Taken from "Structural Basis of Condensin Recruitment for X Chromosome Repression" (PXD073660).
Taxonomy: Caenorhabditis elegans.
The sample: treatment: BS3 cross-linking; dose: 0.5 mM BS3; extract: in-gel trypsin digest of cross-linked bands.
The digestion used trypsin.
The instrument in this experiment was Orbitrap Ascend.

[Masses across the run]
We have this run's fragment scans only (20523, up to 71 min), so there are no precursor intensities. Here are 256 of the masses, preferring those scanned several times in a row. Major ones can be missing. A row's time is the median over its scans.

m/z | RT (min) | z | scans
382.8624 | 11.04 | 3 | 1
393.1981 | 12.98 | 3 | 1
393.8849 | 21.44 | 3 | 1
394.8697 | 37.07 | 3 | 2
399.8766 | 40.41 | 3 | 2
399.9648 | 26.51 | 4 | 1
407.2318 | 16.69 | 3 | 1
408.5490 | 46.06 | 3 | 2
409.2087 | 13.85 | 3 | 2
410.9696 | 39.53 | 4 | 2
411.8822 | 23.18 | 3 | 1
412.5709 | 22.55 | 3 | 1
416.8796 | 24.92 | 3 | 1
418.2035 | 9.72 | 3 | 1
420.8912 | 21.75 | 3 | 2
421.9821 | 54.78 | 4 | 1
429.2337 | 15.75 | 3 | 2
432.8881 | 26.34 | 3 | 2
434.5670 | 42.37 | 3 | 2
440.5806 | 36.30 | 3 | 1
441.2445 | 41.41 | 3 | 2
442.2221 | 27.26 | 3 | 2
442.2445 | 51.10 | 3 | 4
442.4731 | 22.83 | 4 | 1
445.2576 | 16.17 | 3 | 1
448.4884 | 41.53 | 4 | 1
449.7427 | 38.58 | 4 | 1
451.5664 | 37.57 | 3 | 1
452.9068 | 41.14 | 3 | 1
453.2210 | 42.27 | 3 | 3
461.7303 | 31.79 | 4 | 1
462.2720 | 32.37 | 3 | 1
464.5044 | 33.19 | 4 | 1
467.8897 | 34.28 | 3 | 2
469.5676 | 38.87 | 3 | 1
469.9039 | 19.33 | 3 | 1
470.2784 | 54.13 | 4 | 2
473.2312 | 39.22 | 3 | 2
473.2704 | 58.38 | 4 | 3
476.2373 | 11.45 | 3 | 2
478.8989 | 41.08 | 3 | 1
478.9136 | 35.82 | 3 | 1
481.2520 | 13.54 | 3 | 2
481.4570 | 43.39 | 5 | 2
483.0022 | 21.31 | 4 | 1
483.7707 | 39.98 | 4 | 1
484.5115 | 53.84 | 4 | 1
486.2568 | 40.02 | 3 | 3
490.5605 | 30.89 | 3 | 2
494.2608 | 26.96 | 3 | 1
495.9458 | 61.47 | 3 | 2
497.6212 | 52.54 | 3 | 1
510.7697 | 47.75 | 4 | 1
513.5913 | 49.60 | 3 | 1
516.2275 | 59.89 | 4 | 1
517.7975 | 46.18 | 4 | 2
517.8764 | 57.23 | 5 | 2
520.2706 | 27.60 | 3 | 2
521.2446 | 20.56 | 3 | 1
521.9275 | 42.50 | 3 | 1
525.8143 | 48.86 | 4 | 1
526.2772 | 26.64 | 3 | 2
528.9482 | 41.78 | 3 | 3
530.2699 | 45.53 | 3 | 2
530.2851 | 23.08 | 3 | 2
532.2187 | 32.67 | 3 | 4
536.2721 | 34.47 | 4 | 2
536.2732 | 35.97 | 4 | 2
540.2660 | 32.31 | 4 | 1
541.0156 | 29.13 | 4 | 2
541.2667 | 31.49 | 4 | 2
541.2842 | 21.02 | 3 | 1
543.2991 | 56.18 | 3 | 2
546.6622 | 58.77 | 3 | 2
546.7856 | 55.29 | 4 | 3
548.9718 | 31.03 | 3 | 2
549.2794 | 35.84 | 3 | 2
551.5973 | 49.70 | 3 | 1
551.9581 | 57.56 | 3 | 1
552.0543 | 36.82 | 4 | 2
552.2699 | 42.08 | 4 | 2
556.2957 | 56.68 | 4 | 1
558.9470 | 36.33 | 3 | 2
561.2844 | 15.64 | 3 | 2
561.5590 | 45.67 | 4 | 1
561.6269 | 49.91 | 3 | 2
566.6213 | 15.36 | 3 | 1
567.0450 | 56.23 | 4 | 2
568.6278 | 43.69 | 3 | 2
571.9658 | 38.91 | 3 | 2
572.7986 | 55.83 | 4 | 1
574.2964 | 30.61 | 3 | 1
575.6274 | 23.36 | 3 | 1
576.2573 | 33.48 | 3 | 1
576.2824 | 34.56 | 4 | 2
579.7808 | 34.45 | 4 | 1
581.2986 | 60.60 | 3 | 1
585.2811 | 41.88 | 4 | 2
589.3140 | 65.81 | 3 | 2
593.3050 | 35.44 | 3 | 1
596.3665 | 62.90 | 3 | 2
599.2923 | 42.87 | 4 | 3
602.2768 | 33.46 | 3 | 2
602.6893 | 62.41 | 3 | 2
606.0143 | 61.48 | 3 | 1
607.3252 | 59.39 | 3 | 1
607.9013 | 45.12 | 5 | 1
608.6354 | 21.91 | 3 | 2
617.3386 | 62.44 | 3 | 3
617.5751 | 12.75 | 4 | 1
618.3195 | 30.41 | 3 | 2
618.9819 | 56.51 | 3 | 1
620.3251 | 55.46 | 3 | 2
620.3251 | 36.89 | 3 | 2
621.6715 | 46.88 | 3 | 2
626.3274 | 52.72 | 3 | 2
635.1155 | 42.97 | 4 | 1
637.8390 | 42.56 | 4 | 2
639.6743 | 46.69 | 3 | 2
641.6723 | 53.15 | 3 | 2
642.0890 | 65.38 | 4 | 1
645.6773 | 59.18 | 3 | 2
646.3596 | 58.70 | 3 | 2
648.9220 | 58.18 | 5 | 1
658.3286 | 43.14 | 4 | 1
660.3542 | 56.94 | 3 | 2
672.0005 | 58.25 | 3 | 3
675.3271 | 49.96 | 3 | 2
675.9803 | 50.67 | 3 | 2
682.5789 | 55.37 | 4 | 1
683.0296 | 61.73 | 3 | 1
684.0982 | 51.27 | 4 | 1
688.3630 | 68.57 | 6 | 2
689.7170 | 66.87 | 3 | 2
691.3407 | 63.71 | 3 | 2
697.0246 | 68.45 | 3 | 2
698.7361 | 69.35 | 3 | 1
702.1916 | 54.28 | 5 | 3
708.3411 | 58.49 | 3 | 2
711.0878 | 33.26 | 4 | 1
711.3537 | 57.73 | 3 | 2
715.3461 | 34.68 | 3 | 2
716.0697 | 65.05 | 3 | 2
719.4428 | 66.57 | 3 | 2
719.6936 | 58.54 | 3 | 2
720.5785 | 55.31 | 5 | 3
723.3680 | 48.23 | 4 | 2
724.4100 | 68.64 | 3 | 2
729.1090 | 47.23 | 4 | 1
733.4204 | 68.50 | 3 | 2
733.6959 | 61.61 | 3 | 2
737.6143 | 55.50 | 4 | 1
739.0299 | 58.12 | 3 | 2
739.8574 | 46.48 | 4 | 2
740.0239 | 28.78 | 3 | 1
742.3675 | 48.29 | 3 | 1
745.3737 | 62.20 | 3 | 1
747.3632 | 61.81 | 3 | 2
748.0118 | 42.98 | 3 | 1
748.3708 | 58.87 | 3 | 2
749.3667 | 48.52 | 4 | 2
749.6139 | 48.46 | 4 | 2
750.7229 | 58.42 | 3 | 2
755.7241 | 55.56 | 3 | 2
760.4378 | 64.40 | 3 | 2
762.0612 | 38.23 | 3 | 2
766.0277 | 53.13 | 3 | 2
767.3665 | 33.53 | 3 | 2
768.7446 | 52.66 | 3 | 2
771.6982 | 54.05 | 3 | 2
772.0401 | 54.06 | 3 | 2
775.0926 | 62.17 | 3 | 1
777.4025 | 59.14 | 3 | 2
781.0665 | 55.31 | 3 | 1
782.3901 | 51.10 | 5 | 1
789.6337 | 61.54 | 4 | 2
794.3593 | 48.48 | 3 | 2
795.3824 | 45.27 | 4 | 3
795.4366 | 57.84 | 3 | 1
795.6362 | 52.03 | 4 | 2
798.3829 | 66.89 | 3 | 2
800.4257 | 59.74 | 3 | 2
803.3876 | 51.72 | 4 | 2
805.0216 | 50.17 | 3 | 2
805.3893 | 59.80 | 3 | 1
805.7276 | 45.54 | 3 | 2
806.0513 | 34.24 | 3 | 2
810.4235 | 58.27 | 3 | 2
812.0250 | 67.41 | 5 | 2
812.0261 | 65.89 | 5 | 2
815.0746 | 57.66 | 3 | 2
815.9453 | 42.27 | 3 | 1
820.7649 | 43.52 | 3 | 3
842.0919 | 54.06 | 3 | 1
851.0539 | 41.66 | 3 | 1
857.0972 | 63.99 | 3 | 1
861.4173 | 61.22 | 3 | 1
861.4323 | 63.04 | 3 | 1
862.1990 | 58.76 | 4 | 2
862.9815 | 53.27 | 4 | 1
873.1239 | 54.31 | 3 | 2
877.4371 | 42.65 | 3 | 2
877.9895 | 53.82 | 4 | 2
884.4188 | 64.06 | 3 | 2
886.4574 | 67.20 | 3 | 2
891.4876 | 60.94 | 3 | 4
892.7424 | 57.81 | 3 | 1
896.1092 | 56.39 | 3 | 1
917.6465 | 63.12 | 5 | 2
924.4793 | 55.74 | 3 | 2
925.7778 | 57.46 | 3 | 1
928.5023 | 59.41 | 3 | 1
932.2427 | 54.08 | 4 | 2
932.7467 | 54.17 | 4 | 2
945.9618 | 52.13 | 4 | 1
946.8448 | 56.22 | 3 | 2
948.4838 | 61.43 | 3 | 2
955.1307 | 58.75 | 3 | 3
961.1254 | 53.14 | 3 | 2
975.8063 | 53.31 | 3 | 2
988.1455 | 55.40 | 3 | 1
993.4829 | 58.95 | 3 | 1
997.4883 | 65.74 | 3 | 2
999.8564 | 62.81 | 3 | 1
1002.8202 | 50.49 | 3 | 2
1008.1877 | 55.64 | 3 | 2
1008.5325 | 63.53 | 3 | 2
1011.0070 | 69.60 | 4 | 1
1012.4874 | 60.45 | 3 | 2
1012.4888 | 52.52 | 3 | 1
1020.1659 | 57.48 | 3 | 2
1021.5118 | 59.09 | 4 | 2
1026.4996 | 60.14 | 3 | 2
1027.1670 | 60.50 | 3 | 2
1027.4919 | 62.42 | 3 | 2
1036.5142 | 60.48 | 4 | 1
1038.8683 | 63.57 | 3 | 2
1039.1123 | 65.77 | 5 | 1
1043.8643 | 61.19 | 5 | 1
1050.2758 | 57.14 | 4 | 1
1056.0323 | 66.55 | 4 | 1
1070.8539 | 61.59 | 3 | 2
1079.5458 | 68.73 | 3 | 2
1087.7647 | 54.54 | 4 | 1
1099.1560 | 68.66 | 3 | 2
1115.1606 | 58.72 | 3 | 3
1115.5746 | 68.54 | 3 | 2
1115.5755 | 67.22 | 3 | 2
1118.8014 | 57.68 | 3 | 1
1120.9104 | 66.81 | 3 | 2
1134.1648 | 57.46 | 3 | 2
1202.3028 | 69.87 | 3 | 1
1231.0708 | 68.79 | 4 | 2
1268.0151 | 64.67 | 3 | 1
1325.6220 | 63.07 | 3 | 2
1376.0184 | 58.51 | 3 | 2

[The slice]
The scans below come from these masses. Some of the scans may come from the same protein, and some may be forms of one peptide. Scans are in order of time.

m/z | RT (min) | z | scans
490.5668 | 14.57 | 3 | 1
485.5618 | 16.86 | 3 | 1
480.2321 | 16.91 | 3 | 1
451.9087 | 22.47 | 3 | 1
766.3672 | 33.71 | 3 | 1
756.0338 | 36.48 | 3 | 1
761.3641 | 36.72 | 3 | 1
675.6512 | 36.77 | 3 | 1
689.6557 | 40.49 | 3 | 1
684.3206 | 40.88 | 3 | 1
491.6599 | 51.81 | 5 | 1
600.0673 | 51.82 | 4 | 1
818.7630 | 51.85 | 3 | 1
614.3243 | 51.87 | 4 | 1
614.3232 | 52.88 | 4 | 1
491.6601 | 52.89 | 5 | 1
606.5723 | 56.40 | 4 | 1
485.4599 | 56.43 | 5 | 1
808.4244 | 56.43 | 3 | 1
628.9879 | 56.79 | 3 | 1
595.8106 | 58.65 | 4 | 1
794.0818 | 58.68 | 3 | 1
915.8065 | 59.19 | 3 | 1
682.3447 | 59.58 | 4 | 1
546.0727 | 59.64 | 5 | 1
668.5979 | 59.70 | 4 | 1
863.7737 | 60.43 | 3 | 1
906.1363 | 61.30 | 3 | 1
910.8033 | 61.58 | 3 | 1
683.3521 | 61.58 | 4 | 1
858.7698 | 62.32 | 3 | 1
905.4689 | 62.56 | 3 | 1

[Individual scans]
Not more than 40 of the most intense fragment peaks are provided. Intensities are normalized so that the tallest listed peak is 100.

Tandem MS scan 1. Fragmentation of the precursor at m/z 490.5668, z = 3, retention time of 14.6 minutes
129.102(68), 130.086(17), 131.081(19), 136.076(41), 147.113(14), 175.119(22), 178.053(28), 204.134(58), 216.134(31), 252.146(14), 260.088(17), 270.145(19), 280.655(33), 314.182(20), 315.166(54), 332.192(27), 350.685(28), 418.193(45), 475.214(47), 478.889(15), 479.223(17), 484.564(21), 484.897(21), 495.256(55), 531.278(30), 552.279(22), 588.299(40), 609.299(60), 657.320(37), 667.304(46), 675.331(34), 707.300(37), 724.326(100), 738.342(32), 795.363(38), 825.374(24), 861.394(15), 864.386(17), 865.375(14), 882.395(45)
Best candidate: not identified

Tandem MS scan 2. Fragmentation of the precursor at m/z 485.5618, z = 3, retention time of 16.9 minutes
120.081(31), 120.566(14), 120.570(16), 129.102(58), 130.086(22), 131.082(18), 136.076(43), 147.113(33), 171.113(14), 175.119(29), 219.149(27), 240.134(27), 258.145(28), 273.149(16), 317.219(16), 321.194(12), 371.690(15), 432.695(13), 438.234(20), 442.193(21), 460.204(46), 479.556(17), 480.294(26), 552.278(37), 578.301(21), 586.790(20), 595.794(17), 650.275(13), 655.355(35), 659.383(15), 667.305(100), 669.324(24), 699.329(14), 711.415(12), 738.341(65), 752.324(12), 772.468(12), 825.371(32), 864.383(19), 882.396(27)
Best candidate: [+42.0106]-SKSDIGSADNYQK 0.75; alternatively SK[+42.0106]SDIGSADNYQK 0.10; alternatively none of these 0.15
Localization is not certain.
Annotated peaks, taking the likeliest candidate:
- b2-H2O(2+), 120.570
- y1-H2O, 129.102
- y1-NH3, 130.086
- immonium Y, 136.076
- y1, 147.113
- internal-IG, 171.113
- b2-H2O, 240.134
- b2, 258.145
- y8-H2O(2+), 432.695
- y3, 438.234
- b4-H2O, 442.193
- b4, 460.204
- precursor-H2O(3+), 479.556
- y4, 552.278
- y5-NH3, 650.275
- y5, 667.305
- b7-H2O, 699.329
- y6, 738.341
- y7, 825.371
- y8-H2O, 864.383
- y8, 882.396

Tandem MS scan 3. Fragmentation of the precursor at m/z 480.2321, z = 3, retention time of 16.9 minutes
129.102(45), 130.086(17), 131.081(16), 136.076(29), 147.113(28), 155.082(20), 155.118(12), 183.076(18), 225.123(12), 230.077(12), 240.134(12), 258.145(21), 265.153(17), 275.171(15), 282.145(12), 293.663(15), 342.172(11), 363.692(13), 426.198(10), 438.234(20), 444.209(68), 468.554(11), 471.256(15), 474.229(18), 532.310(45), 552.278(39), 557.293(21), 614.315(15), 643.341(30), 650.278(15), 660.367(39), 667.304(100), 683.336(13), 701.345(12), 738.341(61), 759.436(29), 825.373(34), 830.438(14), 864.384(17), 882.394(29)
Best candidate: [+26.0157]-SKSDIGSADNYQK 0.90
Annotated peaks:
- y1-H2O, 129.102
- y1-NH3, 130.086
- immonium Y, 136.076
- y1, 147.113
- b2-NH3, 225.123
- internal-DN, 230.077
- y2-NH3, 258.145
- y2, 275.171
- b7-H2O(2+), 342.172
- b4-H2O, 426.198
- y3, 438.234
- b4, 444.209
- precursor-H2O(3+), 474.229
- y4, 552.278
- b5, 557.293
- b6, 614.315
- y5-NH3, 650.278
- y5, 667.304
- b7-H2O, 683.336
- b7, 701.345
- y6, 738.341
- y7, 825.373
- y8-H2O, 864.384
- y8, 882.394

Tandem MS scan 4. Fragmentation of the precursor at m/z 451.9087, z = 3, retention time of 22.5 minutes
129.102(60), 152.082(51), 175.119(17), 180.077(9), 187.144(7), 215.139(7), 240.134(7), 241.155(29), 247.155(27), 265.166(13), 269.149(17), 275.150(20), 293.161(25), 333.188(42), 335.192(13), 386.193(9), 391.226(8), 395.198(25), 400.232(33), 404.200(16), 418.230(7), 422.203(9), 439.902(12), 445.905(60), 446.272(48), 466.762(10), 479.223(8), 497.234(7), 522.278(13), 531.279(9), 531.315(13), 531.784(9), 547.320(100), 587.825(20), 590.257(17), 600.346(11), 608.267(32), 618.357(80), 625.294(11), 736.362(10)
Best candidate: [+42.0106]-HLEGEKATLSAR 0.90
Annotated peaks:
- a1, 152.082
- y1, 175.119
- b1, 180.077
- internal-TL-CO, 187.144
- internal-TL, 215.139
- a2, 265.166
- b2-H2O, 275.150
- b2, 293.161
- y3, 333.188
- b7-H2O(2+), 395.198
- b7(2+), 404.200
- b3, 422.203
- precursor-H2O(3+), 445.905
- y4, 446.272
- y9(2+), 466.762
- b4, 479.223
- y10-H2O(2+), 522.278
- y10(2+), 531.279
- y10(2+)+i, 531.784
- y5, 547.320
- y11(2+), 587.825
- b5-H2O, 590.257
- y6-H2O, 600.346
- b5, 608.267
- y6, 618.357
- b6, 736.362

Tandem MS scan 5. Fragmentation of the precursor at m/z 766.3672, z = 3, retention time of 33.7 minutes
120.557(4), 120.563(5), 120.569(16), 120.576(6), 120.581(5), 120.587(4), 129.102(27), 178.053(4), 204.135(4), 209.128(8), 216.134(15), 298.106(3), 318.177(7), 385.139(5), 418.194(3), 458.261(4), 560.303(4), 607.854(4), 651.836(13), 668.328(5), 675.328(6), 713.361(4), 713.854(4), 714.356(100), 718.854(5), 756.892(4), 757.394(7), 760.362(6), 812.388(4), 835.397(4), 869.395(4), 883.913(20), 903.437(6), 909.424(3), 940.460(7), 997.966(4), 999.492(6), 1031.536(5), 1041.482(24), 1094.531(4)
Best candidate: no confident match

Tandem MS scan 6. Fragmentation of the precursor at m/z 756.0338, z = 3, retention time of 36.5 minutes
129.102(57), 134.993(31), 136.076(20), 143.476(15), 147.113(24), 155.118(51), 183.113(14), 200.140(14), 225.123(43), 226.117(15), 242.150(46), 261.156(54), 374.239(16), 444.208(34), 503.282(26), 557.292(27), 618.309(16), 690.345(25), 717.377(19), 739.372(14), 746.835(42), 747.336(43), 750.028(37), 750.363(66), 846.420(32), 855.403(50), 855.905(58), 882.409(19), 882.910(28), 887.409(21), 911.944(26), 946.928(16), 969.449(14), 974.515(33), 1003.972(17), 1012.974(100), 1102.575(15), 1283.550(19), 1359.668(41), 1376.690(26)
Relative to scan 3, the neutral mass is about 827.41 Da heavier. Recurring here: scan 3's b4, b5 and y1. Shifted by that mass: scan 3's y2 to 1102.575 (y9 here).
Best candidate: [+26.0157]-SKSDIGSADNYQKEVDEINK 0.70; alternatively none of these 0.30
Annotated peaks:
- y1-H2O, 129.102
- immonium Y, 136.076
- y1, 147.113
- b2-NH3, 225.123
- b2, 242.150
- y2, 261.156
- y3, 374.239
- b4, 444.208
- y4, 503.282
- b5, 557.292
- y5, 618.309
- y11(2+), 690.345
- y6, 717.377
- precursor-H2O(3+), 750.028
- precursor-NH3(3+), 750.363
- y7, 846.420
- y15(2+), 855.403
- y15(2+)+i, 855.905
- b16(2+), 882.409
- b16(2+)+i, 882.910
- b9, 887.409
- y16(2+), 911.944
- b17(2+), 946.928
- y17(2+), 969.449
- y8, 974.515
- y18-H2O(2+), 1003.972
- y18(2+), 1012.974
- y9, 1102.575

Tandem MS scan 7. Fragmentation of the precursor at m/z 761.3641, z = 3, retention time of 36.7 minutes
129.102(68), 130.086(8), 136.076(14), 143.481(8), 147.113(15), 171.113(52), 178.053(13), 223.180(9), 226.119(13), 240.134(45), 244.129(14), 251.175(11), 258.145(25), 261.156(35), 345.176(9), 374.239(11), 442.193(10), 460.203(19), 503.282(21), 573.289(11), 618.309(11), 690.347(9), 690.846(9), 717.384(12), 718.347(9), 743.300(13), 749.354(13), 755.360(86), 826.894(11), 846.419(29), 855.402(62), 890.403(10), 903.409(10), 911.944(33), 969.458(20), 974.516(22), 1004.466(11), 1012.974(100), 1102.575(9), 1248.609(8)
Best candidate: [+42.0106]-SKSDIGSADNYQKEVDEINK 0.90
Annotated peaks:
- y1-H2O, 129.102
- y1-NH3, 130.086
- immonium Y, 136.076
- y1, 147.113
- internal-IG, 171.113
- b2-H2O, 240.134
- y2-NH3, 244.129
- b2, 258.145
- y2, 261.156
- b3, 345.176
- y3, 374.239
- b4-H2O, 442.193
- b4, 460.203
- y4, 503.282
- b5, 573.289
- y5, 618.309
- y11(2+), 690.347
- y11(2+)+i, 690.846
- y6, 717.384
- y19(3+), 718.347
- precursor-H2O(3+), 755.360
- y14(2+), 826.894
- y7, 846.419
- y15(2+), 855.402
- b16(2+), 890.403
- b9, 903.409
- y16(2+), 911.944
- y17(2+), 969.458
- y8, 974.516
- y18-NH3(2+), 1004.466
- y18(2+), 1012.974
- y9, 1102.575
- y10-NH3, 1248.609

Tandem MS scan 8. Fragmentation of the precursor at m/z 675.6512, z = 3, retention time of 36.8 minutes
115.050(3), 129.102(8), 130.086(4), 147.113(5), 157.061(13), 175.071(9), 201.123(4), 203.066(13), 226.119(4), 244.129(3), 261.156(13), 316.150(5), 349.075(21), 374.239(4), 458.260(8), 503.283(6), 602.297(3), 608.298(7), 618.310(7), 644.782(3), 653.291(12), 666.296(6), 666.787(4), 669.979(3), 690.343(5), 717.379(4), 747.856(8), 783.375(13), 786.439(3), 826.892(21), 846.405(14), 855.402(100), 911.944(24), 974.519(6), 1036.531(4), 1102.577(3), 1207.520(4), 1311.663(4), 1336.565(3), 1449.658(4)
Relative to scan 7, the neutral mass is about 257.14 Da lighter. Shared peaks include scan 7's y5, y6, y8, y9, y11(2+), y14(2+), y15(2+) and y16(2+). Moved by the same mass: scan 7's b4 to 203.066 (b2 here), b5 to 316.150 (b3 here).
Best candidate: SDIGSADNYQKEVDEINK 0.99
Annotated peaks:
- y1-H2O, 129.102
- y1-NH3, 130.086
- y1, 147.113
- a2, 175.071
- b2, 203.066
- y2-NH3, 244.129
- y2, 261.156
- b3, 316.150
- y3, 374.239
- y4, 503.283
- y16(3+), 608.298
- y5, 618.310
- precursor-NH3(3+), 669.979
- y11(2+), 690.343
- y6, 717.379
- y12(2+), 747.856
- y13(2+), 783.375
- y14(2+), 826.892
- y15(2+), 855.402
- y16(2+), 911.944
- y8, 974.519
- y9, 1102.577

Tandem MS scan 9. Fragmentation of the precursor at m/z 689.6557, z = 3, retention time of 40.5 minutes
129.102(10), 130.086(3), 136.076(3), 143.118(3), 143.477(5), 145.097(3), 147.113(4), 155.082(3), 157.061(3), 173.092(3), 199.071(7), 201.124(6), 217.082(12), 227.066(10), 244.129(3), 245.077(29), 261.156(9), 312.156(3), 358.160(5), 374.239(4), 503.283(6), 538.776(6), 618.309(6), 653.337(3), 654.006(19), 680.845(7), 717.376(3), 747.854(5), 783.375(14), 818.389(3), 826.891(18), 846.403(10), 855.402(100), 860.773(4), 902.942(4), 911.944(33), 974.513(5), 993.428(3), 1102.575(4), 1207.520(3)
Against scan 8, the neutral mass is about 42.01 Da heavier. Recurring here: scan 8's y6, y8, y9, y12(2+), y13(2+), y14(2+), y15(2+) and y16(2+). Shifted by that mass: scan 8's b2 to 245.077, b3 to 358.160.
Best candidate: [+42.0106]-SDIGSADNYQKEVDEINK 0.85; alternatively none of these 0.15
Annotated peaks:
- y1-H2O, 129.102
- y1-NH3, 130.086
- immonium Y, 136.076
- y1, 147.113
- a2, 217.082
- b2-H2O, 227.066
- y2-NH3, 244.129
- b2, 245.077
- y2, 261.156
- b3, 358.160
- y3, 374.239
- y4, 503.283
- y5, 618.309
- y6, 717.376
- y12(2+), 747.854
- y13(2+), 783.375
- y14(2+), 826.891
- y15-H2O(2+), 846.403
- y15(2+), 855.402
- y16-H2O(2+), 902.942
- y16(2+), 911.944
- y8, 974.513
- y9, 1102.575

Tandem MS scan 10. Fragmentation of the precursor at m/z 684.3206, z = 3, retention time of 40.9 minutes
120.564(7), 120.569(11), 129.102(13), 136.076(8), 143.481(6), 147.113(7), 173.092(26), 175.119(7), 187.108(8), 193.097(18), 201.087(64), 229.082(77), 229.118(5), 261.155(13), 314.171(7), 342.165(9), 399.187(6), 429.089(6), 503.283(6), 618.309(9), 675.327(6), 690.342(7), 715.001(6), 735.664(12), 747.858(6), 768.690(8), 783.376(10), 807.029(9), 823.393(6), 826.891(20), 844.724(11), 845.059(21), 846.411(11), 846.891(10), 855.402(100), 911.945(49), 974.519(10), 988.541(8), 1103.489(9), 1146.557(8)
Compared with scan 8, the neutral mass is about 26.01 Da heavier. Shared peaks include that scan's y5, y8, y11(2+), y12(2+), y13(2+), y14(2+), y15(2+) and y16(2+). Moved by the same mass: that scan's b2 to 229.082, b3 to 342.165.
Best candidate: [+26.0157]-SDIGSADNYQKEVDEINK 0.80; alternatively none of these 0.20
Annotated peaks:
- y1-H2O, 129.102
- immonium Y, 136.076
- y1, 147.113
- a2, 201.087
- b2, 229.082
- internal-DI, 229.118
- y2, 261.155
- a3, 314.171
- b3, 342.165
- b4, 399.187
- y4, 503.283
- y5, 618.309
- y11(2+), 690.342
- y12(2+), 747.858
- y13(2+), 783.376
- y14(2+), 826.891
- y15-NH3(2+), 846.891
- y15(2+), 855.402
- y16(2+), 911.945
- y8, 974.519

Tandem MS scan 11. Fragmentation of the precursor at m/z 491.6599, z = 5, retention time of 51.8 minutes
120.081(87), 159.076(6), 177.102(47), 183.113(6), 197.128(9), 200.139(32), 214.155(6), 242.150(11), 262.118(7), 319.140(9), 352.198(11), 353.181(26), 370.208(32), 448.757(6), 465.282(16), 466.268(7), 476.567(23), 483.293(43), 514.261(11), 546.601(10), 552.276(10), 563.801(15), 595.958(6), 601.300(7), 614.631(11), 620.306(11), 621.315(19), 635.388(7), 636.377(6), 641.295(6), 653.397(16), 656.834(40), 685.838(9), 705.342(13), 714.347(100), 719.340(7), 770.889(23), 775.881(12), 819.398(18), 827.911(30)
Best candidate: QLQLLGFNIDADTEKREH[+57.0215]AAK 0.30; alternatively QLQLLGFNIDADTEK[+57.0215]REHAAK 0.30; alternatively QLQLLGFNIDADTEKRE[+57.0215]HAAK 0.10; alternatively none of these 0.30
Localization is not certain.
Annotated peaks, taking the likeliest candidate:
- immonium F, 120.081
- y2-H2O, 200.139
- a2, 214.155
- b2, 242.150
- internal-FN, 262.118
- internal-GFN, 319.140
- b3-H2O, 352.198
- b3-NH3, 353.181
- b3, 370.208
- y7(2+), 448.757
- b4-H2O, 465.282
- b4-NH3, 466.268
- y12(3+), 476.567
- b4, 483.293
- y13(3+), 514.261
- y14(3+), 552.276
- y9(2+), 563.801
- y15(3+), 601.300
- y16(3+), 620.306
- y10(2+), 621.315
- b6-H2O, 635.388
- b6-NH3, 636.377
- b6, 653.397
- y11(2+), 656.834
- y12-H2O(2+), 705.342
- y12(2+), 714.347
- y13(2+), 770.889
- y14-NH3(2+), 819.398
- y14(2+), 827.911

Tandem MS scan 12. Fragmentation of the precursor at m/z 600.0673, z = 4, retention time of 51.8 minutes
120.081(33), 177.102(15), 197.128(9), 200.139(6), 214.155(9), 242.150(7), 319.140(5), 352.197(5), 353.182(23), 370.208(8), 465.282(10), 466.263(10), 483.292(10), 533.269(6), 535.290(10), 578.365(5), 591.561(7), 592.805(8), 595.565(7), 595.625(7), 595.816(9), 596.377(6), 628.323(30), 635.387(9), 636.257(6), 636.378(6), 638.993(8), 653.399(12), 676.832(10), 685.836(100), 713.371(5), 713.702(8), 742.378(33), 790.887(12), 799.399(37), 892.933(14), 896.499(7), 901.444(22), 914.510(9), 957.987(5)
Best candidate: QLQLLGFNIDADTEKREHAAK 0.99
Annotated peaks:
- immonium F, 120.081
- y2-H2O, 200.139
- a2, 214.155
- b2, 242.150
- internal-GFN, 319.140
- b3-H2O, 352.197
- b3-NH3, 353.182
- b3, 370.208
- b4-H2O, 465.282
- b4-NH3, 466.263
- b4, 483.292
- y14(3+), 533.269
- y9(2+), 535.290
- b5-H2O, 578.365
- y10(2+), 592.805
- precursor-H2O(4+), 595.565
- precursor-NH3(4+), 595.816
- b5, 596.377
- y11(2+), 628.323
- b6-H2O, 635.387
- b6-NH3, 636.378
- y17(3+), 638.993
- b6, 653.399
- y12-H2O(2+), 676.832
- y12(2+), 685.836
- y13(2+), 742.378
- y14-NH3(2+), 790.887
- y14(2+), 799.399
- y16-NH3(2+), 892.933
- b8-H2O, 896.499
- y16(2+), 901.444
- b8, 914.510
- y17(2+), 957.987

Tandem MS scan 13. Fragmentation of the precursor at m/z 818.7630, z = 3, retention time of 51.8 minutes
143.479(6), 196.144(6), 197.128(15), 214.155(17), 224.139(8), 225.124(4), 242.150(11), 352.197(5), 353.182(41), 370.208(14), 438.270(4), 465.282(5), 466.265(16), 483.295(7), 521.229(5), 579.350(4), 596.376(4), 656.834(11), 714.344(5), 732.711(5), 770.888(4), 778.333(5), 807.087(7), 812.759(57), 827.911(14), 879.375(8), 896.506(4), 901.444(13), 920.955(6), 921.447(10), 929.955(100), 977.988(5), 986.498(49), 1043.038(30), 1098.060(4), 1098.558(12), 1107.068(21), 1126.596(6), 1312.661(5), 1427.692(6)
Best candidate: QLQLLGFNIDADTEKREH[+57.0215]AAK 0.30; alternatively QLQLLGFNIDADTEK[+57.0215]REHAAK 0.30; alternatively QLQLLGFNIDADTEKRE[+57.0215]HAAK 0.10; alternatively none of these 0.30
Localization is not certain.
Annotated peaks, taking the likeliest candidate:
- a2, 214.155
- b2-H2O, 224.139
- b2-NH3, 225.124
- b2, 242.150
- b3-H2O, 352.197
- b3-NH3, 353.182
- b3, 370.208
- b4-H2O, 465.282
- b4-NH3, 466.265
- b4, 483.295
- b5-NH3, 579.350
- b5, 596.376
- y11(2+), 656.834
- y12(2+), 714.344
- y13(2+), 770.888
- precursor-H2O(3+), 812.759
- y14(2+), 827.911
- y7, 896.506
- y15(2+), 901.444
- y16-H2O(2+), 920.955
- y16-NH3(2+), 921.447
- y16(2+), 929.955
- b17-NH3(2+), 977.988
- y18(2+), 1043.038
- y19-H2O(2+), 1098.060
- y19-NH3(2+), 1098.558
- y19(2+), 1107.068
- y9, 1126.596
- y11, 1312.661
- y12, 1427.692

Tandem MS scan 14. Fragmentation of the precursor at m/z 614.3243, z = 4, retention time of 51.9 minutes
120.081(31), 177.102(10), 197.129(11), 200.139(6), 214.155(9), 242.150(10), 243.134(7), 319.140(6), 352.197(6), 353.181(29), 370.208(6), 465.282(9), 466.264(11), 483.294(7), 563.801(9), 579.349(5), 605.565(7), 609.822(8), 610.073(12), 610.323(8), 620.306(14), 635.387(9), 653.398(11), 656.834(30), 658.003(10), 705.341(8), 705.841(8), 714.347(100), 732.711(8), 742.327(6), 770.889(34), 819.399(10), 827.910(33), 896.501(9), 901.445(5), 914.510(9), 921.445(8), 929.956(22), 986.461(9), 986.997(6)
Best candidate: QLQLLGFNIDADTEKREH[+57.0215]AAK 0.25; alternatively QLQLLGFNIDADTEK[+57.0215]REHAAK 0.25; alternatively QLQLLGFNIDADTEKRE[+57.0215]HAAK 0.10; alternatively QLQLLGFNIDADTE[+57.0215]KREHAAK 0.10; alternatively none of these 0.30
Localization is not certain.
Annotated peaks, taking the likeliest candidate:
- immonium F, 120.081
- y2-H2O, 200.139
- a2, 214.155
- b2, 242.150
- internal-GFN, 319.140
- b3-H2O, 352.197
- b3-NH3, 353.181
- b3, 370.208
- b4-H2O, 465.282
- b4-NH3, 466.264
- b4, 483.294
- y9(2+), 563.801
- b5-NH3, 579.349
- precursor-H2O(4+), 609.822
- precursor-NH3(4+), 610.073
- precursor-NH3(4+)+i, 610.323
- y16(3+), 620.306
- b6-H2O, 635.387
- b6, 653.398
- y11(2+), 656.834
- b17(3+), 658.003
- y12-H2O(2+), 705.341
- y12-NH3(2+), 705.841
- y12(2+), 714.347
- y13(2+), 770.889
- y14-NH3(2+), 819.399
- y14(2+), 827.910
- y7, 896.501
- y15(2+), 901.445
- b8, 914.510
- y16-NH3(2+), 921.445
- y16(2+), 929.956

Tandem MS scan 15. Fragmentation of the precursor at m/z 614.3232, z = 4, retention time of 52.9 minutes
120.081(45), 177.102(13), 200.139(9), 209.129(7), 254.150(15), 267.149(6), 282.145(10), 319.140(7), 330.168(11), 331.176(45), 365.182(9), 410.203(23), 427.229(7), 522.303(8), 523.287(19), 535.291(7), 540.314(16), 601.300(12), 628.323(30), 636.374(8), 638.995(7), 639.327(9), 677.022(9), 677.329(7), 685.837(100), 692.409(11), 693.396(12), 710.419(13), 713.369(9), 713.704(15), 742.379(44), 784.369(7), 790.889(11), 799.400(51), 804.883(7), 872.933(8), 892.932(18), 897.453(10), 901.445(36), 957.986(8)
Best candidate: no reliable match

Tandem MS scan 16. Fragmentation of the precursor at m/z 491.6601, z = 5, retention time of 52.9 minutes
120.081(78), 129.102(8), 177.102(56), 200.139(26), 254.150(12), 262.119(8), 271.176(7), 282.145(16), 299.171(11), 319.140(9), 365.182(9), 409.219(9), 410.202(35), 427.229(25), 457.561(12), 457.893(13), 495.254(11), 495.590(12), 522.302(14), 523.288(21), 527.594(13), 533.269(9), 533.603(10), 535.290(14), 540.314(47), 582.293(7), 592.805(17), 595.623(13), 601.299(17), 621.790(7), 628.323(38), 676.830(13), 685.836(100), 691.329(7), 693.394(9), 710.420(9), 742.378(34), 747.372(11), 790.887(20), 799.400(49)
Best candidate: [+57.0215]-QLQLLGFNIDADTEKREHAAK 0.25; alternatively none of these 0.75
Annotated peaks:
- immonium F, 120.081
- y1-H2O, 129.102
- y2-H2O, 200.139
- internal-FN, 262.119
- a2, 271.176
- b2-NH3, 282.145
- b2, 299.171
- internal-GFN, 319.140
- b3-H2O, 409.219
- b3-NH3, 410.202
- b3, 427.229
- y12(3+), 457.561
- y12(3+)+i, 457.893
- y13(3+), 495.254
- y13(3+)+i, 495.590
- b4-H2O, 522.302
- b4-NH3, 523.288
- y14(3+), 533.269
- y14(3+)+i, 533.603
- y9(2+), 535.290
- b4, 540.314
- y15(3+), 582.293
- y10(2+), 592.805
- y16(3+), 601.299
- y11(2+), 628.323
- y12-H2O(2+), 676.830
- y12(2+), 685.836
- b6-NH3, 693.394
- b6, 710.420
- y13(2+), 742.378
- y14-NH3(2+), 790.887
- y14(2+), 799.400

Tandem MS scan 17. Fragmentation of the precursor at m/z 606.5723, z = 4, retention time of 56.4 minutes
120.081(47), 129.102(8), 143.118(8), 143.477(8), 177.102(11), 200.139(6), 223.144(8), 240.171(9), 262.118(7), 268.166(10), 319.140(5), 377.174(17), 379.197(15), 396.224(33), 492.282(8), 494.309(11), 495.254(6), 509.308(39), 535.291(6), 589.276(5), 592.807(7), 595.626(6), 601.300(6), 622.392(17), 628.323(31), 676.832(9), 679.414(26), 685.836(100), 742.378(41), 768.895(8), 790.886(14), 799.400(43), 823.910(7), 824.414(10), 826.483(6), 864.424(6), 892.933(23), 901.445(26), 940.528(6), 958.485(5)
Compared with scan 12, this peptide measures about 26.02 Da heavier. Recurring here: scan 12's y9(2+), y10(2+), y11(2+), y12(2+), y13(2+), y14(2+) and y16(2+). Shifted by that mass: scan 12's b2 to 268.166, b3 to 396.224, b4 to 509.308, b5 to 622.392, b6 to 679.414.
Best candidate: [+26.0157]-QLQLLGFNIDADTEKREHAAK 0.90
Annotated peaks:
- immonium F, 120.081
- y1-H2O, 129.102
- y2-H2O, 200.139
- a2, 240.171
- internal-FN, 262.118
- b2, 268.166
- internal-GFN, 319.140
- b3-NH3, 379.197
- b3, 396.224
- b4-NH3, 492.282
- y13(3+), 495.254
- b4, 509.308
- y9(2+), 535.291
- y10(2+), 592.807
- y16(3+), 601.300
- b5, 622.392
- y11(2+), 628.323
- y12-H2O(2+), 676.832
- b6, 679.414
- y12(2+), 685.836
- y13(2+), 742.378
- y14-NH3(2+), 790.886
- y14(2+), 799.400
- b7, 826.483
- y15-NH3(2+), 864.424
- y16-NH3(2+), 892.933
- y16(2+), 901.445
- b8, 940.528

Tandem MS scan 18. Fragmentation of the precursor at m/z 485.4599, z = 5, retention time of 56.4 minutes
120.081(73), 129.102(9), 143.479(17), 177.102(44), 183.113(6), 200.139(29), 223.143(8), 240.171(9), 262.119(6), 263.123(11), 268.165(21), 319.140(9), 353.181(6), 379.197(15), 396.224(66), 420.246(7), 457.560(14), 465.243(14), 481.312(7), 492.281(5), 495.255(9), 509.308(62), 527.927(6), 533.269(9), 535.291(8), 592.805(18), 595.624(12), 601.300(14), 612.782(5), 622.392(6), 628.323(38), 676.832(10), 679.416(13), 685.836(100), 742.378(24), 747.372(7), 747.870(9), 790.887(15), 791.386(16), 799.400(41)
Same neutral mass as scan 17, at another charge and at about the same time. Recurring here: that scan's y9(2+), y10(2+), y11(2+), y12(2+), y13(2+), y13(3+), y14(2+) and y16(3+).
Best candidate: [+26.0157]-QLQLLGFNIDADTEKREHAAK 0.90
Annotated peaks:
- immonium F, 120.081
- y1-H2O, 129.102
- y2-H2O, 200.139
- a2, 240.171
- internal-FN, 262.119
- b2, 268.165
- internal-GFN, 319.140
- b3-NH3, 379.197
- b3, 396.224
- y7(2+), 420.246
- y12(3+), 457.560
- a4, 481.312
- b4-NH3, 492.281
- y13(3+), 495.255
- b4, 509.308
- y14(3+), 533.269
- y9(2+), 535.291
- y10(2+), 592.805
- y16(3+), 601.300
- b5, 622.392
- y11(2+), 628.323
- y12-H2O(2+), 676.832
- b6, 679.416
- y12(2+), 685.836
- y13(2+), 742.378
- y14-NH3(2+), 790.887
- y14-NH3(2+)+i, 791.386
- y14(2+), 799.400

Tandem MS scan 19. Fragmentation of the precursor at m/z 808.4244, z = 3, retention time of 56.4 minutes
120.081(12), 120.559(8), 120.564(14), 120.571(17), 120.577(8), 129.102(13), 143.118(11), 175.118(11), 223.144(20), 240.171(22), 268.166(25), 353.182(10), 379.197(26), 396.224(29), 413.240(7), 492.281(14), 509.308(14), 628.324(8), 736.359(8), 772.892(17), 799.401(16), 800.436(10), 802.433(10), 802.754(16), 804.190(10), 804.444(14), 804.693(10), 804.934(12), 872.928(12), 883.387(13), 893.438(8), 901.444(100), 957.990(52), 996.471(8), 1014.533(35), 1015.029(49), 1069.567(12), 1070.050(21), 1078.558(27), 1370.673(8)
Best candidate: [+26.0157]-QLQLLGFNIDADTEKREHAAK 0.30; alternatively none of these 0.70
Annotated peaks:
- immonium F, 120.081
- y1-H2O, 129.102
- a2, 240.171
- b2, 268.166
- b3-NH3, 379.197
- b3, 396.224
- b4-NH3, 492.281
- b4, 509.308
- y11(2+), 628.324
- y14(2+), 799.401
- precursor-H2O(3+), 802.433
- precursor-NH3(3+), 802.754
- y15(2+), 872.928
- y16(2+), 901.444
- y17(2+), 957.990
- y18(2+), 1014.533
- y18(2+)+i, 1015.029
- y9, 1069.567
- y19-NH3(2+), 1070.050
- y19(2+), 1078.558
- y12, 1370.673

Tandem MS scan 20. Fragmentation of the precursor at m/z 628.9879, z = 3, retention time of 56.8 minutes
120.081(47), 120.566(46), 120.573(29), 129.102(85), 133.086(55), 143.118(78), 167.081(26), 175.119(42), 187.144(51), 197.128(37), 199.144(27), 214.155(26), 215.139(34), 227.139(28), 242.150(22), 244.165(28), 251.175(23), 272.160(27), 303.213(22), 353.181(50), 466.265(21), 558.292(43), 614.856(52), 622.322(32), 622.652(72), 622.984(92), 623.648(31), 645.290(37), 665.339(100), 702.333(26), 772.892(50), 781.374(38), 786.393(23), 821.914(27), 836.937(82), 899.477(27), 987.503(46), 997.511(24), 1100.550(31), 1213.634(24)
Best candidate: QLQLLGFNIDADTEKR plus an aluminium ion in place of three protons (+23.958 Da), site not determined 0.40; alternatively none of these 0.60
Annotated peaks:
- immonium F, 120.081
- y1, 175.119
- a2, 214.155
- b2, 242.150
- y2, 303.213
- b3-NH3, 353.181
- b4-NH3, 466.265
- precursor-H2O(3+), 622.984
- y11(2+), 645.290
- y6-NH3, 702.333

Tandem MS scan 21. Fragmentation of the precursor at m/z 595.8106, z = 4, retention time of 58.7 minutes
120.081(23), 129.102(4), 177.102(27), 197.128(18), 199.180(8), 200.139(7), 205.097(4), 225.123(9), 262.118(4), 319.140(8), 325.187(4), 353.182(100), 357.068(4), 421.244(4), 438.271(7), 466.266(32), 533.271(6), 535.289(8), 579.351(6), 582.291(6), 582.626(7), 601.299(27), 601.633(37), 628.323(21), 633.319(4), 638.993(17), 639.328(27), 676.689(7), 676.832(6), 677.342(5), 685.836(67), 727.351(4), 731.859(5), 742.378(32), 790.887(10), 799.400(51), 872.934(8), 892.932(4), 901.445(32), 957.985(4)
Against scan 12, this peptide measures about 17.03 Da lighter. Shared peaks include scan 12's y11(2+), y12(2+), y13(2+), y14(2+), y14(3+), y16(2+), y17(2+) and y17(3+). Shifted by that mass: that scan's b2 to 225.123, b3 to 353.182, b4 to 466.266, b5 to 579.351.
Best candidate: [-17.0265]-QLQLLGFNIDADTEKREHAAK 0.99
Annotated peaks:
- immonium F, 120.081
- y1-H2O, 129.102
- internal-GF-CO, 177.102
- a2, 197.128
- y2-H2O, 200.139
- internal-GF, 205.097
- b2, 225.123
- internal-FN, 262.118
- internal-GFN, 319.140
- a3, 325.187
- b3, 353.182
- a4, 438.271
- b4, 466.266
- y14(3+), 533.271
- y9(2+), 535.289
- b5, 579.351
- y15(3+), 582.291
- y15(3+)+i, 582.626
- y16(3+), 601.299
- y16(3+)+i, 601.633
- y11(2+), 628.323
- y17(3+), 638.993
- y17(3+)+i, 639.328
- y18(3+), 676.689
- y12-H2O(2+), 676.832
- y12(2+), 685.836
- y13(2+), 742.378
- y14-NH3(2+), 790.887
- y14(2+), 799.400
- y15(2+), 872.934
- y16-NH3(2+), 892.932
- y16(2+), 901.445
- y17(2+), 957.985

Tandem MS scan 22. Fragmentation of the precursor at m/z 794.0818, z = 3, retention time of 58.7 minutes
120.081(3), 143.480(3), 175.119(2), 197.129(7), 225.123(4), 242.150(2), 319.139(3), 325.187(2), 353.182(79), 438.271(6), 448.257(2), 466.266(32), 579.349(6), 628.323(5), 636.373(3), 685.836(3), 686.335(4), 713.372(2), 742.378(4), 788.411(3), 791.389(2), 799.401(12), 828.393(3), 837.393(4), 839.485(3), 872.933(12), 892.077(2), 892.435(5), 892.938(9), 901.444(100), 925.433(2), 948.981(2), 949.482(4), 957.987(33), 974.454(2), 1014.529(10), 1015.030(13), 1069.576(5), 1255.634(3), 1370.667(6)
Same neutral mass as scan 21, in a different charge state and at about the same time. Shared peaks include scan 21's b5, y11(2+), y12(2+), y13(2+), y14(2+), y15(2+), y16(2+) and y17(2+).
Best candidate: [-17.0265]-QLQLLGFNIDADTEKREHAAK 0.99
Annotated peaks:
- immonium F, 120.081
- a2, 197.129
- b2, 225.123
- internal-LQ, 242.150
- internal-GFN, 319.139
- a3, 325.187
- b3, 353.182
- a4, 438.271
- b4-H2O, 448.257
- b4, 466.266
- b5, 579.349
- y11(2+), 628.323
- b6, 636.373
- y12(2+), 685.836
- y12(2+)+i, 686.335
- y13(2+), 742.378
- precursor-NH3(3+), 788.411
- y14(2+), 799.401
- y7, 839.485
- y15(2+), 872.933
- y16-H2O(2+), 892.435
- y16-NH3(2+), 892.938
- y16(2+), 901.444
- y17-H2O(2+), 948.981
- y17-NH3(2+), 949.482
- y17(2+), 957.987
- y18(2+), 1014.529
- y18(2+)+i, 1015.030
- y9, 1069.576
- y11, 1255.634
- y12, 1370.667

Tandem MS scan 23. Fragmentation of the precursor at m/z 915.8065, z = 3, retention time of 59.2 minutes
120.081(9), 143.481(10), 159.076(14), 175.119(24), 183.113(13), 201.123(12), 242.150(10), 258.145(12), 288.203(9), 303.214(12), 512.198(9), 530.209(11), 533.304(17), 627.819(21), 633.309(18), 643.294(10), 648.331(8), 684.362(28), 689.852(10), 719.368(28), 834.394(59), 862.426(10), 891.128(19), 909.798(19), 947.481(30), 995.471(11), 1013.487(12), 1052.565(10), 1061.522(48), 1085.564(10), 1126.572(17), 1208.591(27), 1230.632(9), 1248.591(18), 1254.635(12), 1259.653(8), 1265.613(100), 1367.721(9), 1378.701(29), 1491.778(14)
Best candidate: [+57.0215]-EVDEINKQLQLLGFNIDADTEKR 0.30; alternatively E[+57.0215]VDEINKQLQLLGFNIDADTEKR 0.25; alternatively EVD[+57.0215]EINKQLQLLGFNIDADTEKR 0.05; alternatively EVDE[+57.0215]INKQLQLLGFNIDADTEKR 0.05; alternatively none of these 0.35
Localization is not certain.
Annotated peaks, taking the likeliest candidate:
- immonium F, 120.081
- a1, 159.076
- y1, 175.119
- internal-QL, 242.150
- a2, 258.145
- y2, 303.214
- b4-H2O, 512.198
- b4, 530.209
- y4, 533.304
- b10(2+), 627.819
- y11(2+), 633.309
- b5, 643.294
- y5, 648.331
- b11(2+), 684.362
- y12(2+), 689.852
- y6, 719.368
- y7, 834.394
- precursor-H2O(3+), 909.798
- y8, 947.481
- b8-H2O, 995.471
- b8, 1013.487
- y9, 1061.522
- b9, 1126.572
- y10, 1208.591
- y21(2+), 1230.632
- y11-NH3, 1248.591
- b10, 1254.635
- y11, 1265.613
- b11, 1367.721
- y12, 1378.701
- y13, 1491.778

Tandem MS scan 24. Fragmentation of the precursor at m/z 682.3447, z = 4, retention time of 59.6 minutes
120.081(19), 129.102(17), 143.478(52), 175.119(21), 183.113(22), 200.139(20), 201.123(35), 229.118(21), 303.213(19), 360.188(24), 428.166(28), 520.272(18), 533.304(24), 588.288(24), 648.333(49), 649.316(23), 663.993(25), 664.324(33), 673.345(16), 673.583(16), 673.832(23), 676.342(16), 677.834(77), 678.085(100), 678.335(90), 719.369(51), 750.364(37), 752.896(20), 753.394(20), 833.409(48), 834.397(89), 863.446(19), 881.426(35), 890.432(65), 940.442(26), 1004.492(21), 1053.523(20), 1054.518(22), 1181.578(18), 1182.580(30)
Best candidate: EVDEINKQLQLLGFNIDADTEKR, carrying a potassium ion in place of a proton (+37.956 Da) at an undetermined site 0.40; alternatively none of these 0.60
Annotated peaks:
- immonium F, 120.081
- y1, 175.119
- a2, 201.123
- b2, 229.118
- y2, 303.213
- y6(2+), 360.188
- y4, 533.304
- y5, 648.333
- precursor-H2O(4+), 677.834
- precursor-NH3(4+), 678.085
- precursor-NH3(4+)+i, 678.335
- y6, 719.369
- b14(2+), 833.409
- y7, 834.397
- b15-H2O(2+), 881.426
- b15(2+), 890.432
- b17(2+), 1004.492

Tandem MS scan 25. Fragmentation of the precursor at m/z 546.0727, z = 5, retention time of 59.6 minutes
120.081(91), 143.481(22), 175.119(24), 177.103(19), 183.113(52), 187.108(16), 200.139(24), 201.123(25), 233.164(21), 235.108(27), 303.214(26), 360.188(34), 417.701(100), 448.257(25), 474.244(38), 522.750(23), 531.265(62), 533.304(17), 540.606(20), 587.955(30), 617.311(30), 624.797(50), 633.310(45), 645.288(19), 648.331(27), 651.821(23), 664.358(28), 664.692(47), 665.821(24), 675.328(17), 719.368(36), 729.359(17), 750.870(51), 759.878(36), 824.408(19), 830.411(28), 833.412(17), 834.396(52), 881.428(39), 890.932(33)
Best candidate: EVDEINKQLQLLGFNIDADTEKR, carrying a calcium ion in place of two protons (+37.947 Da) at an undetermined site 0.40; alternatively none of these 0.60
Annotated peaks:
- immonium F, 120.081
- y1, 175.119
- a2, 201.123
- y2, 303.214
- y6(2+), 360.188
- y7(2+), 417.701
- y8(2+), 474.244
- y9-NH3(2+), 522.750
- y9(2+), 531.265
- y4, 533.304
- y11-NH3(2+), 624.797
- y11(2+), 633.310
- y5, 648.331
- b11-H2O(2+), 665.821
- y6, 719.368
- b13-H2O(2+), 750.870
- b13(2+), 759.878
- b14-H2O(2+), 824.408
- b14(2+), 833.412
- y7, 834.396
- b15-H2O(2+), 881.428

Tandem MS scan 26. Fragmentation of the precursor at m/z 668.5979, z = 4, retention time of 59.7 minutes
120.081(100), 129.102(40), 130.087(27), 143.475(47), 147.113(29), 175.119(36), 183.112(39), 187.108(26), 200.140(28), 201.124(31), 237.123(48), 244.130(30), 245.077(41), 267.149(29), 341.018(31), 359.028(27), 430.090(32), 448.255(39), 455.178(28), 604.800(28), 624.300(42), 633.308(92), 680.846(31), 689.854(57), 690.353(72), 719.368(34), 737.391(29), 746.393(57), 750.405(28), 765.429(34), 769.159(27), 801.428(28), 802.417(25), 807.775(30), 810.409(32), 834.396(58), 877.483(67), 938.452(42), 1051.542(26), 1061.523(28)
Best candidate: EVDEINKQLQ[-17.0265]LLGFNIDADTEKR 0.30; alternatively EVDEIN[-17.0265]KQLQLLGFNIDADTEKR 0.05; alternatively none of these 0.65
Localization is not certain.
Annotated peaks, taking the likeliest candidate:
- immonium F, 120.081
- y1, 175.119
- a2, 201.124
- internal-DE, 245.077
- b4-H2O, 455.178
- y10(2+), 604.800
- y11-H2O(2+), 624.300
- y11(2+), 633.308
- y12-H2O(2+), 680.846
- y12(2+), 689.854
- y12(2+)+i, 690.353
- y6, 719.368
- y13-H2O(2+), 737.391
- y13(2+), 746.393
- b7-H2O, 810.409
- y7, 834.396
- b8-H2O, 938.452
- b9-H2O, 1051.542
- y9, 1061.523

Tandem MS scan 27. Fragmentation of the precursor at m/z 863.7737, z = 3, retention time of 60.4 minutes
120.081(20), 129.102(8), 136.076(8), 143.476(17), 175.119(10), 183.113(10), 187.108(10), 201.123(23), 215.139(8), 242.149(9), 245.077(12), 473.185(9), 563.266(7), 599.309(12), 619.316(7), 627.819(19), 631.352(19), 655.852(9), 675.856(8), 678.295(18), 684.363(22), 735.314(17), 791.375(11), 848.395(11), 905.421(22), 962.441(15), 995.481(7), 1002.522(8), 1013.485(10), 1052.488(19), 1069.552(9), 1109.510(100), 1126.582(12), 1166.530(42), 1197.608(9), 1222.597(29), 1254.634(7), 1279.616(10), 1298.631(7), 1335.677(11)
Best candidate: EVDEINK[+57.0215]QLQLLGFNIDADTEK 0.70; alternatively none of these 0.30
Annotated peaks:
- immonium F, 120.081
- y1-H2O, 129.102
- a2, 201.123
- internal-QL, 242.149
- internal-DE, 245.077
- b4, 473.185
- y5, 563.266
- b10(2+), 627.819
- b11-NH3(2+), 675.856
- y6, 678.295
- b11(2+), 684.363
- y7, 791.375
- y8, 905.421
- b8-H2O, 995.481
- y17(2+), 1002.522
- b8, 1013.485
- y9, 1052.488
- y10, 1109.510
- b9, 1126.582
- y11, 1222.597
- b10, 1254.634
- y12, 1335.677

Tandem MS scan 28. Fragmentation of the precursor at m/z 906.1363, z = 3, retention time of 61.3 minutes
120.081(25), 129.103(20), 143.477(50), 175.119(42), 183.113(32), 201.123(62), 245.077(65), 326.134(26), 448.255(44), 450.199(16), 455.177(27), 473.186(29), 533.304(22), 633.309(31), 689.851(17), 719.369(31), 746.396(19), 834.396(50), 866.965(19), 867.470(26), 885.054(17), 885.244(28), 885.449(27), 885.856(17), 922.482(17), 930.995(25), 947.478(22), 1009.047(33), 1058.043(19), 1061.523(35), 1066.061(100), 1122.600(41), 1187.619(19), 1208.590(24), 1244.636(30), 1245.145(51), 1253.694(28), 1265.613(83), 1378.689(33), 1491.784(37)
Best candidate: EVDEINK[+27.9949]QLQLLGFNIDADTEKR 0.90
Annotated peaks:
- immonium F, 120.081
- y1, 175.119
- a2, 201.123
- internal-DE, 245.077
- b3-H2O, 326.134
- b4-H2O, 455.177
- b4, 473.186
- y4, 533.304
- y11(2+), 633.309
- y12(2+), 689.851
- y6, 719.369
- y13(2+), 746.396
- y7, 834.396
- y15(2+), 866.965
- y15(2+)+i, 867.470
- b15(2+), 885.449
- y16-NH3(2+), 922.482
- y16(2+), 930.995
- y8, 947.478
- y17(2+), 1009.047
- y9, 1061.523
- y18(2+), 1066.061
- y19(2+), 1122.600
- y10, 1208.590
- y21(2+), 1244.636
- y21(2+)+i, 1245.145
- y11, 1265.613
- y12, 1378.689
- y13, 1491.784

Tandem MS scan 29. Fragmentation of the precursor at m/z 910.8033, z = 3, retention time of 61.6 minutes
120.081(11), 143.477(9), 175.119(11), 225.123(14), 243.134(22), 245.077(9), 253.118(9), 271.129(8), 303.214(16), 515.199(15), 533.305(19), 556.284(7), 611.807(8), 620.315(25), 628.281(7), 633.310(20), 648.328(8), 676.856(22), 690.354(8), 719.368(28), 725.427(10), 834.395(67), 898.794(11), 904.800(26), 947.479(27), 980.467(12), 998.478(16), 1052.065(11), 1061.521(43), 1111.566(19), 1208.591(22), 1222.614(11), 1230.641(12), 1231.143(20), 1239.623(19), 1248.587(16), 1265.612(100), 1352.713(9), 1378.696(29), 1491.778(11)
Compared with scan 28, this peptide measures about 14.00 Da heavier. Shared peaks include that scan's y7, y8, y9, y10, y11, y11(2+), y12 and y13.
Best candidate: [+42.0106]-EVDEINKQLQLLGFNIDADTEKR 0.85; alternatively none of these 0.15
Annotated peaks:
- immonium F, 120.081
- y1, 175.119
- a2, 243.134
- internal-DE, 245.077
- b2-H2O, 253.118
- b2, 271.129
- y2, 303.214
- b4, 515.199
- y4, 533.305
- b9(2+), 556.284
- b10-NH3(2+), 611.807
- b10(2+), 620.315
- b5, 628.281
- y11(2+), 633.310
- y5, 648.328
- b11(2+), 676.856
- y6, 719.368
- y7, 834.395
- precursor-H2O(3+), 904.800
- y8, 947.479
- b8-H2O, 980.467
- b8, 998.478
- y18(2+), 1052.065
- y9, 1061.521
- b9, 1111.566
- y10, 1208.591
- y21(2+), 1230.641
- y21(2+)+i, 1231.143
- b10, 1239.623
- y11-NH3, 1248.587
- y11, 1265.612
- b11, 1352.713
- y12, 1378.696
- y13, 1491.778

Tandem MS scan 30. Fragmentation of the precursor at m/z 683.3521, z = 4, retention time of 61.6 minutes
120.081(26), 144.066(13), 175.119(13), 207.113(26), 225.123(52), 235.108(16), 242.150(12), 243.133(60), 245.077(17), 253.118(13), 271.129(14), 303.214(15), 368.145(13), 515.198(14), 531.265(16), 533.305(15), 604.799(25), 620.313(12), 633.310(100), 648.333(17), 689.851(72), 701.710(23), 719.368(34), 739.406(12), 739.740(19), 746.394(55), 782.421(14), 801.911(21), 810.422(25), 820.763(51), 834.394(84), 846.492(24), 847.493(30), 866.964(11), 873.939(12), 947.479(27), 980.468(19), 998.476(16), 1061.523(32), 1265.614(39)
The same neutral mass as scan 29, at another charge and at about the same time. Shared peaks include that scan's y4, y5, y6, y7, y8, y9, y11 and y11(2+).
Best candidate: [+42.0106]-EVDEINKQLQLLGFNIDADTEKR 0.50; alternatively none of these 0.50
Annotated peaks:
- immonium F, 120.081
- a1, 144.066
- y1, 175.119
- internal-QL, 242.150
- a2, 243.133
- internal-DE, 245.077
- b2-H2O, 253.118
- b2, 271.129
- y2, 303.214
- b3-H2O, 368.145
- b4, 515.198
- y9(2+), 531.265
- y4, 533.305
- y10(2+), 604.799
- b10(2+), 620.313
- y11(2+), 633.310
- y5, 648.333
- y12(2+), 689.851
- y18(3+), 701.710
- y6, 719.368
- y19(3+), 739.406
- y19(3+)+i, 739.740
- y13(2+), 746.394
- y20(3+), 782.421
- y14-NH3(2+), 801.911
- y14(2+), 810.422
- y21(3+), 820.763
- y7, 834.394
- y15(2+), 866.964
- y8, 947.479
- b8-H2O, 980.468
- b8, 998.476
- y9, 1061.523
- y11, 1265.614

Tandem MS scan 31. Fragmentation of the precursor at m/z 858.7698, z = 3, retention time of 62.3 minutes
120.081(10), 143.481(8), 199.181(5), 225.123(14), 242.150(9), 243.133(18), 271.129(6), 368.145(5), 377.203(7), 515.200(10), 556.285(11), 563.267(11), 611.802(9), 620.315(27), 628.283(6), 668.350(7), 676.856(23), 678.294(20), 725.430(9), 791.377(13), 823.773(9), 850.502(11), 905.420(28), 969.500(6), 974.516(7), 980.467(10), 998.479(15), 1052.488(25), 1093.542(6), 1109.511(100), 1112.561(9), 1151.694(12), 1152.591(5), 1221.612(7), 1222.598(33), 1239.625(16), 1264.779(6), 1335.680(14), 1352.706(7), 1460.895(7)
Against scan 29, the neutral mass is about 156.10 Da lighter. Shared peaks include scan 29's b4, b5, b8, b9(2+), b10, b10(2+), b11 and b11(2+). Shifted by that mass: that scan's y4 to 377.203 (y3 here), y6 to 563.267 (y5 here), y7 to 678.294 (y6 here), y8 to 791.377 (y7 here), y9 to 905.420 (y8 here).
Best candidate: [+42.0106]-EVDEINKQLQLLGFNIDADTEK 0.70; alternatively none of these 0.30
Annotated peaks:
- immonium F, 120.081
- internal-QL, 242.150
- a2, 243.133
- b2, 271.129
- b3-H2O, 368.145
- y3, 377.203
- b4, 515.200
- b9(2+), 556.285
- y5, 563.267
- y11(2+), 611.802
- b10(2+), 620.315
- b5, 628.283
- y12(2+), 668.350
- b11(2+), 676.856
- y6, 678.294
- y7, 791.377
- y8, 905.420
- b8-H2O, 980.467
- b8, 998.479
- y9, 1052.488
- y10, 1109.511
- y20(2+), 1152.591
- b10-H2O, 1221.612
- y11, 1222.598
- b10, 1239.625
- y12, 1335.680
- b11, 1352.706

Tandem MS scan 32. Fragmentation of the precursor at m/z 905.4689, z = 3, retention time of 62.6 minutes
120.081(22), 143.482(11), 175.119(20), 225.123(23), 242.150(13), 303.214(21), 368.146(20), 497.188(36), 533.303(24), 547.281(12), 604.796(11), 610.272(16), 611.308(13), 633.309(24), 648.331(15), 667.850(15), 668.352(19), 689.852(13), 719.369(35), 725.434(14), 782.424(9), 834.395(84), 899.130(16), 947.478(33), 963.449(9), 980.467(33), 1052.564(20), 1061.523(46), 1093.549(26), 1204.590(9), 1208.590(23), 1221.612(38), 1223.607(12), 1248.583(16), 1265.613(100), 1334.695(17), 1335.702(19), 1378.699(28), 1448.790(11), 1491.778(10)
Relative to scan 28, this peptide measures about 2.00 Da lighter. Recurring here: that scan's y8, y9, y10, y11, y11(2+), y12, y12(2+) and y13.
Best candidate: [+26.0157]-EVDEINKQLQLLGFNIDADTEKR 0.75; alternatively none of these 0.25
Annotated peaks:
- immonium F, 120.081
- y1, 175.119
- internal-QL, 242.150
- y2, 303.214
- y4, 533.303
- y10(2+), 604.796
- y11(2+), 633.309
- y5, 648.331
- y12(2+), 689.852
- y6, 719.369
- y20(3+), 782.424
- y7, 834.395
- y8, 947.478
- y9, 1061.523
- y10, 1208.590
- y11-NH3, 1248.583
- y11, 1265.613
- y12, 1378.699
- y13, 1491.778

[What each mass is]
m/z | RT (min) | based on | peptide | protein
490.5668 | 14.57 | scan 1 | not assigned | -
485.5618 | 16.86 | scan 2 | [+42.0106]-SKSDIGSADNYQK (site uncertain) | mix-1
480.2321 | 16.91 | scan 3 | [+26.0157]-SKSDIGSADNYQK | mix-1
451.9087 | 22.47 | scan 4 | [+42.0106]-HLEGEKATLSAR | mix-1
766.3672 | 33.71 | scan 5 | not assigned | -
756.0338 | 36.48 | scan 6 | [+26.0157]-SKSDIGSADNYQKEVDEINK (uncertain) | mix-1, if the peptide is right
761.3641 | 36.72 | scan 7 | [+42.0106]-SKSDIGSADNYQKEVDEINK | mix-1
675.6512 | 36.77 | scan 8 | SDIGSADNYQKEVDEINK | mix-1
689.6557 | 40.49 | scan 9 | [+42.0106]-SDIGSADNYQKEVDEINK | mix-1
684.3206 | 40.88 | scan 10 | [+26.0157]-SDIGSADNYQKEVDEINK (uncertain) | mix-1, if the peptide is right
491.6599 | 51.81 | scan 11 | QLQLLGFNIDADTEKREH[+57.0215]AAK (only a guess) | mix-1, if the peptide is right
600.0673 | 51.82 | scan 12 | QLQLLGFNIDADTEKREHAAK | mix-1
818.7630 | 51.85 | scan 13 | QLQLLGFNIDADTEKREH[+57.0215]AAK (only a guess) | mix-1, if the peptide is right
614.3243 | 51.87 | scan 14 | QLQLLGFNIDADTEKREH[+57.0215]AAK (only a guess) | mix-1, if the peptide is right
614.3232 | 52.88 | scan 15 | not assigned | -
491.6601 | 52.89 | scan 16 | [+57.0215]-QLQLLGFNIDADTEKREHAAK (only a guess) | mix-1, if the peptide is right
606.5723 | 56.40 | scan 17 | [+26.0157]-QLQLLGFNIDADTEKREHAAK | mix-1
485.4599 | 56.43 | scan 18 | [+26.0157]-QLQLLGFNIDADTEKREHAAK | mix-1
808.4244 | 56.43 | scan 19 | [+26.0157]-QLQLLGFNIDADTEKREHAAK (only a guess) | mix-1, if the peptide is right
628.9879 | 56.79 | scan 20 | QLQLLGFNIDADTEKR + an aluminium ion in place of three protons (+23.958 Da) (site open) (only a guess) | mix-1, if the peptide is right
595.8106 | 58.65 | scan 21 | [-17.0265]-QLQLLGFNIDADTEKREHAAK | mix-1
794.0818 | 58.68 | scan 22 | [-17.0265]-QLQLLGFNIDADTEKREHAAK | mix-1
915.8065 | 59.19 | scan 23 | [+57.0215]-EVDEINKQLQLLGFNIDADTEKR (only a guess) | mix-1, if the peptide is right
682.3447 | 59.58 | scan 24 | EVDEINKQLQLLGFNIDADTEKR with a potassium ion in place of a proton (+37.956 Da); the site is not settled (only a guess) | mix-1, if the peptide is right
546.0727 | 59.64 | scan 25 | EVDEINKQLQLLGFNIDADTEKR with a calcium ion in place of two protons (+37.947 Da) (unlocalised) (only a guess) | mix-1, if the peptide is right
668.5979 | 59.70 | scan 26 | EVDEINKQLQ[-17.0265]LLGFNIDADTEKR (only a guess) | mix-1, if the peptide is right
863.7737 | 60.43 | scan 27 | EVDEINK[+57.0215]QLQLLGFNIDADTEK (uncertain) | mix-1, if the peptide is right
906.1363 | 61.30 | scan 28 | EVDEINK[+27.9949]QLQLLGFNIDADTEKR | mix-1
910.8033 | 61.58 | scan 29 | [+42.0106]-EVDEINKQLQLLGFNIDADTEKR | mix-1
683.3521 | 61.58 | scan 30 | [+42.0106]-EVDEINKQLQLLGFNIDADTEKR (uncertain) | mix-1, if the peptide is right
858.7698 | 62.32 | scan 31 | [+42.0106]-EVDEINKQLQLLGFNIDADTEK (uncertain) | mix-1, if the peptide is right
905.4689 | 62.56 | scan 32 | [+26.0157]-EVDEINKQLQLLGFNIDADTEKR (uncertain) | mix-1, if the peptide is right

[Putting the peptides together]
- Scans 2, 3, 4, 7, 8, 9, 12, 17, 18, 21, 22, 28 and 29: 6 peptides of Mitotic chromosome and X-chromosome-associated protein mix-1 (mix-1, Q09591). These scans cover residues 431-483 of its 1244 residues. Scans 6, 10, 11, 13, 14, 16, 19, 20, 23, 24, 25, 26, 27, 30, 31 and 32 may belong here too.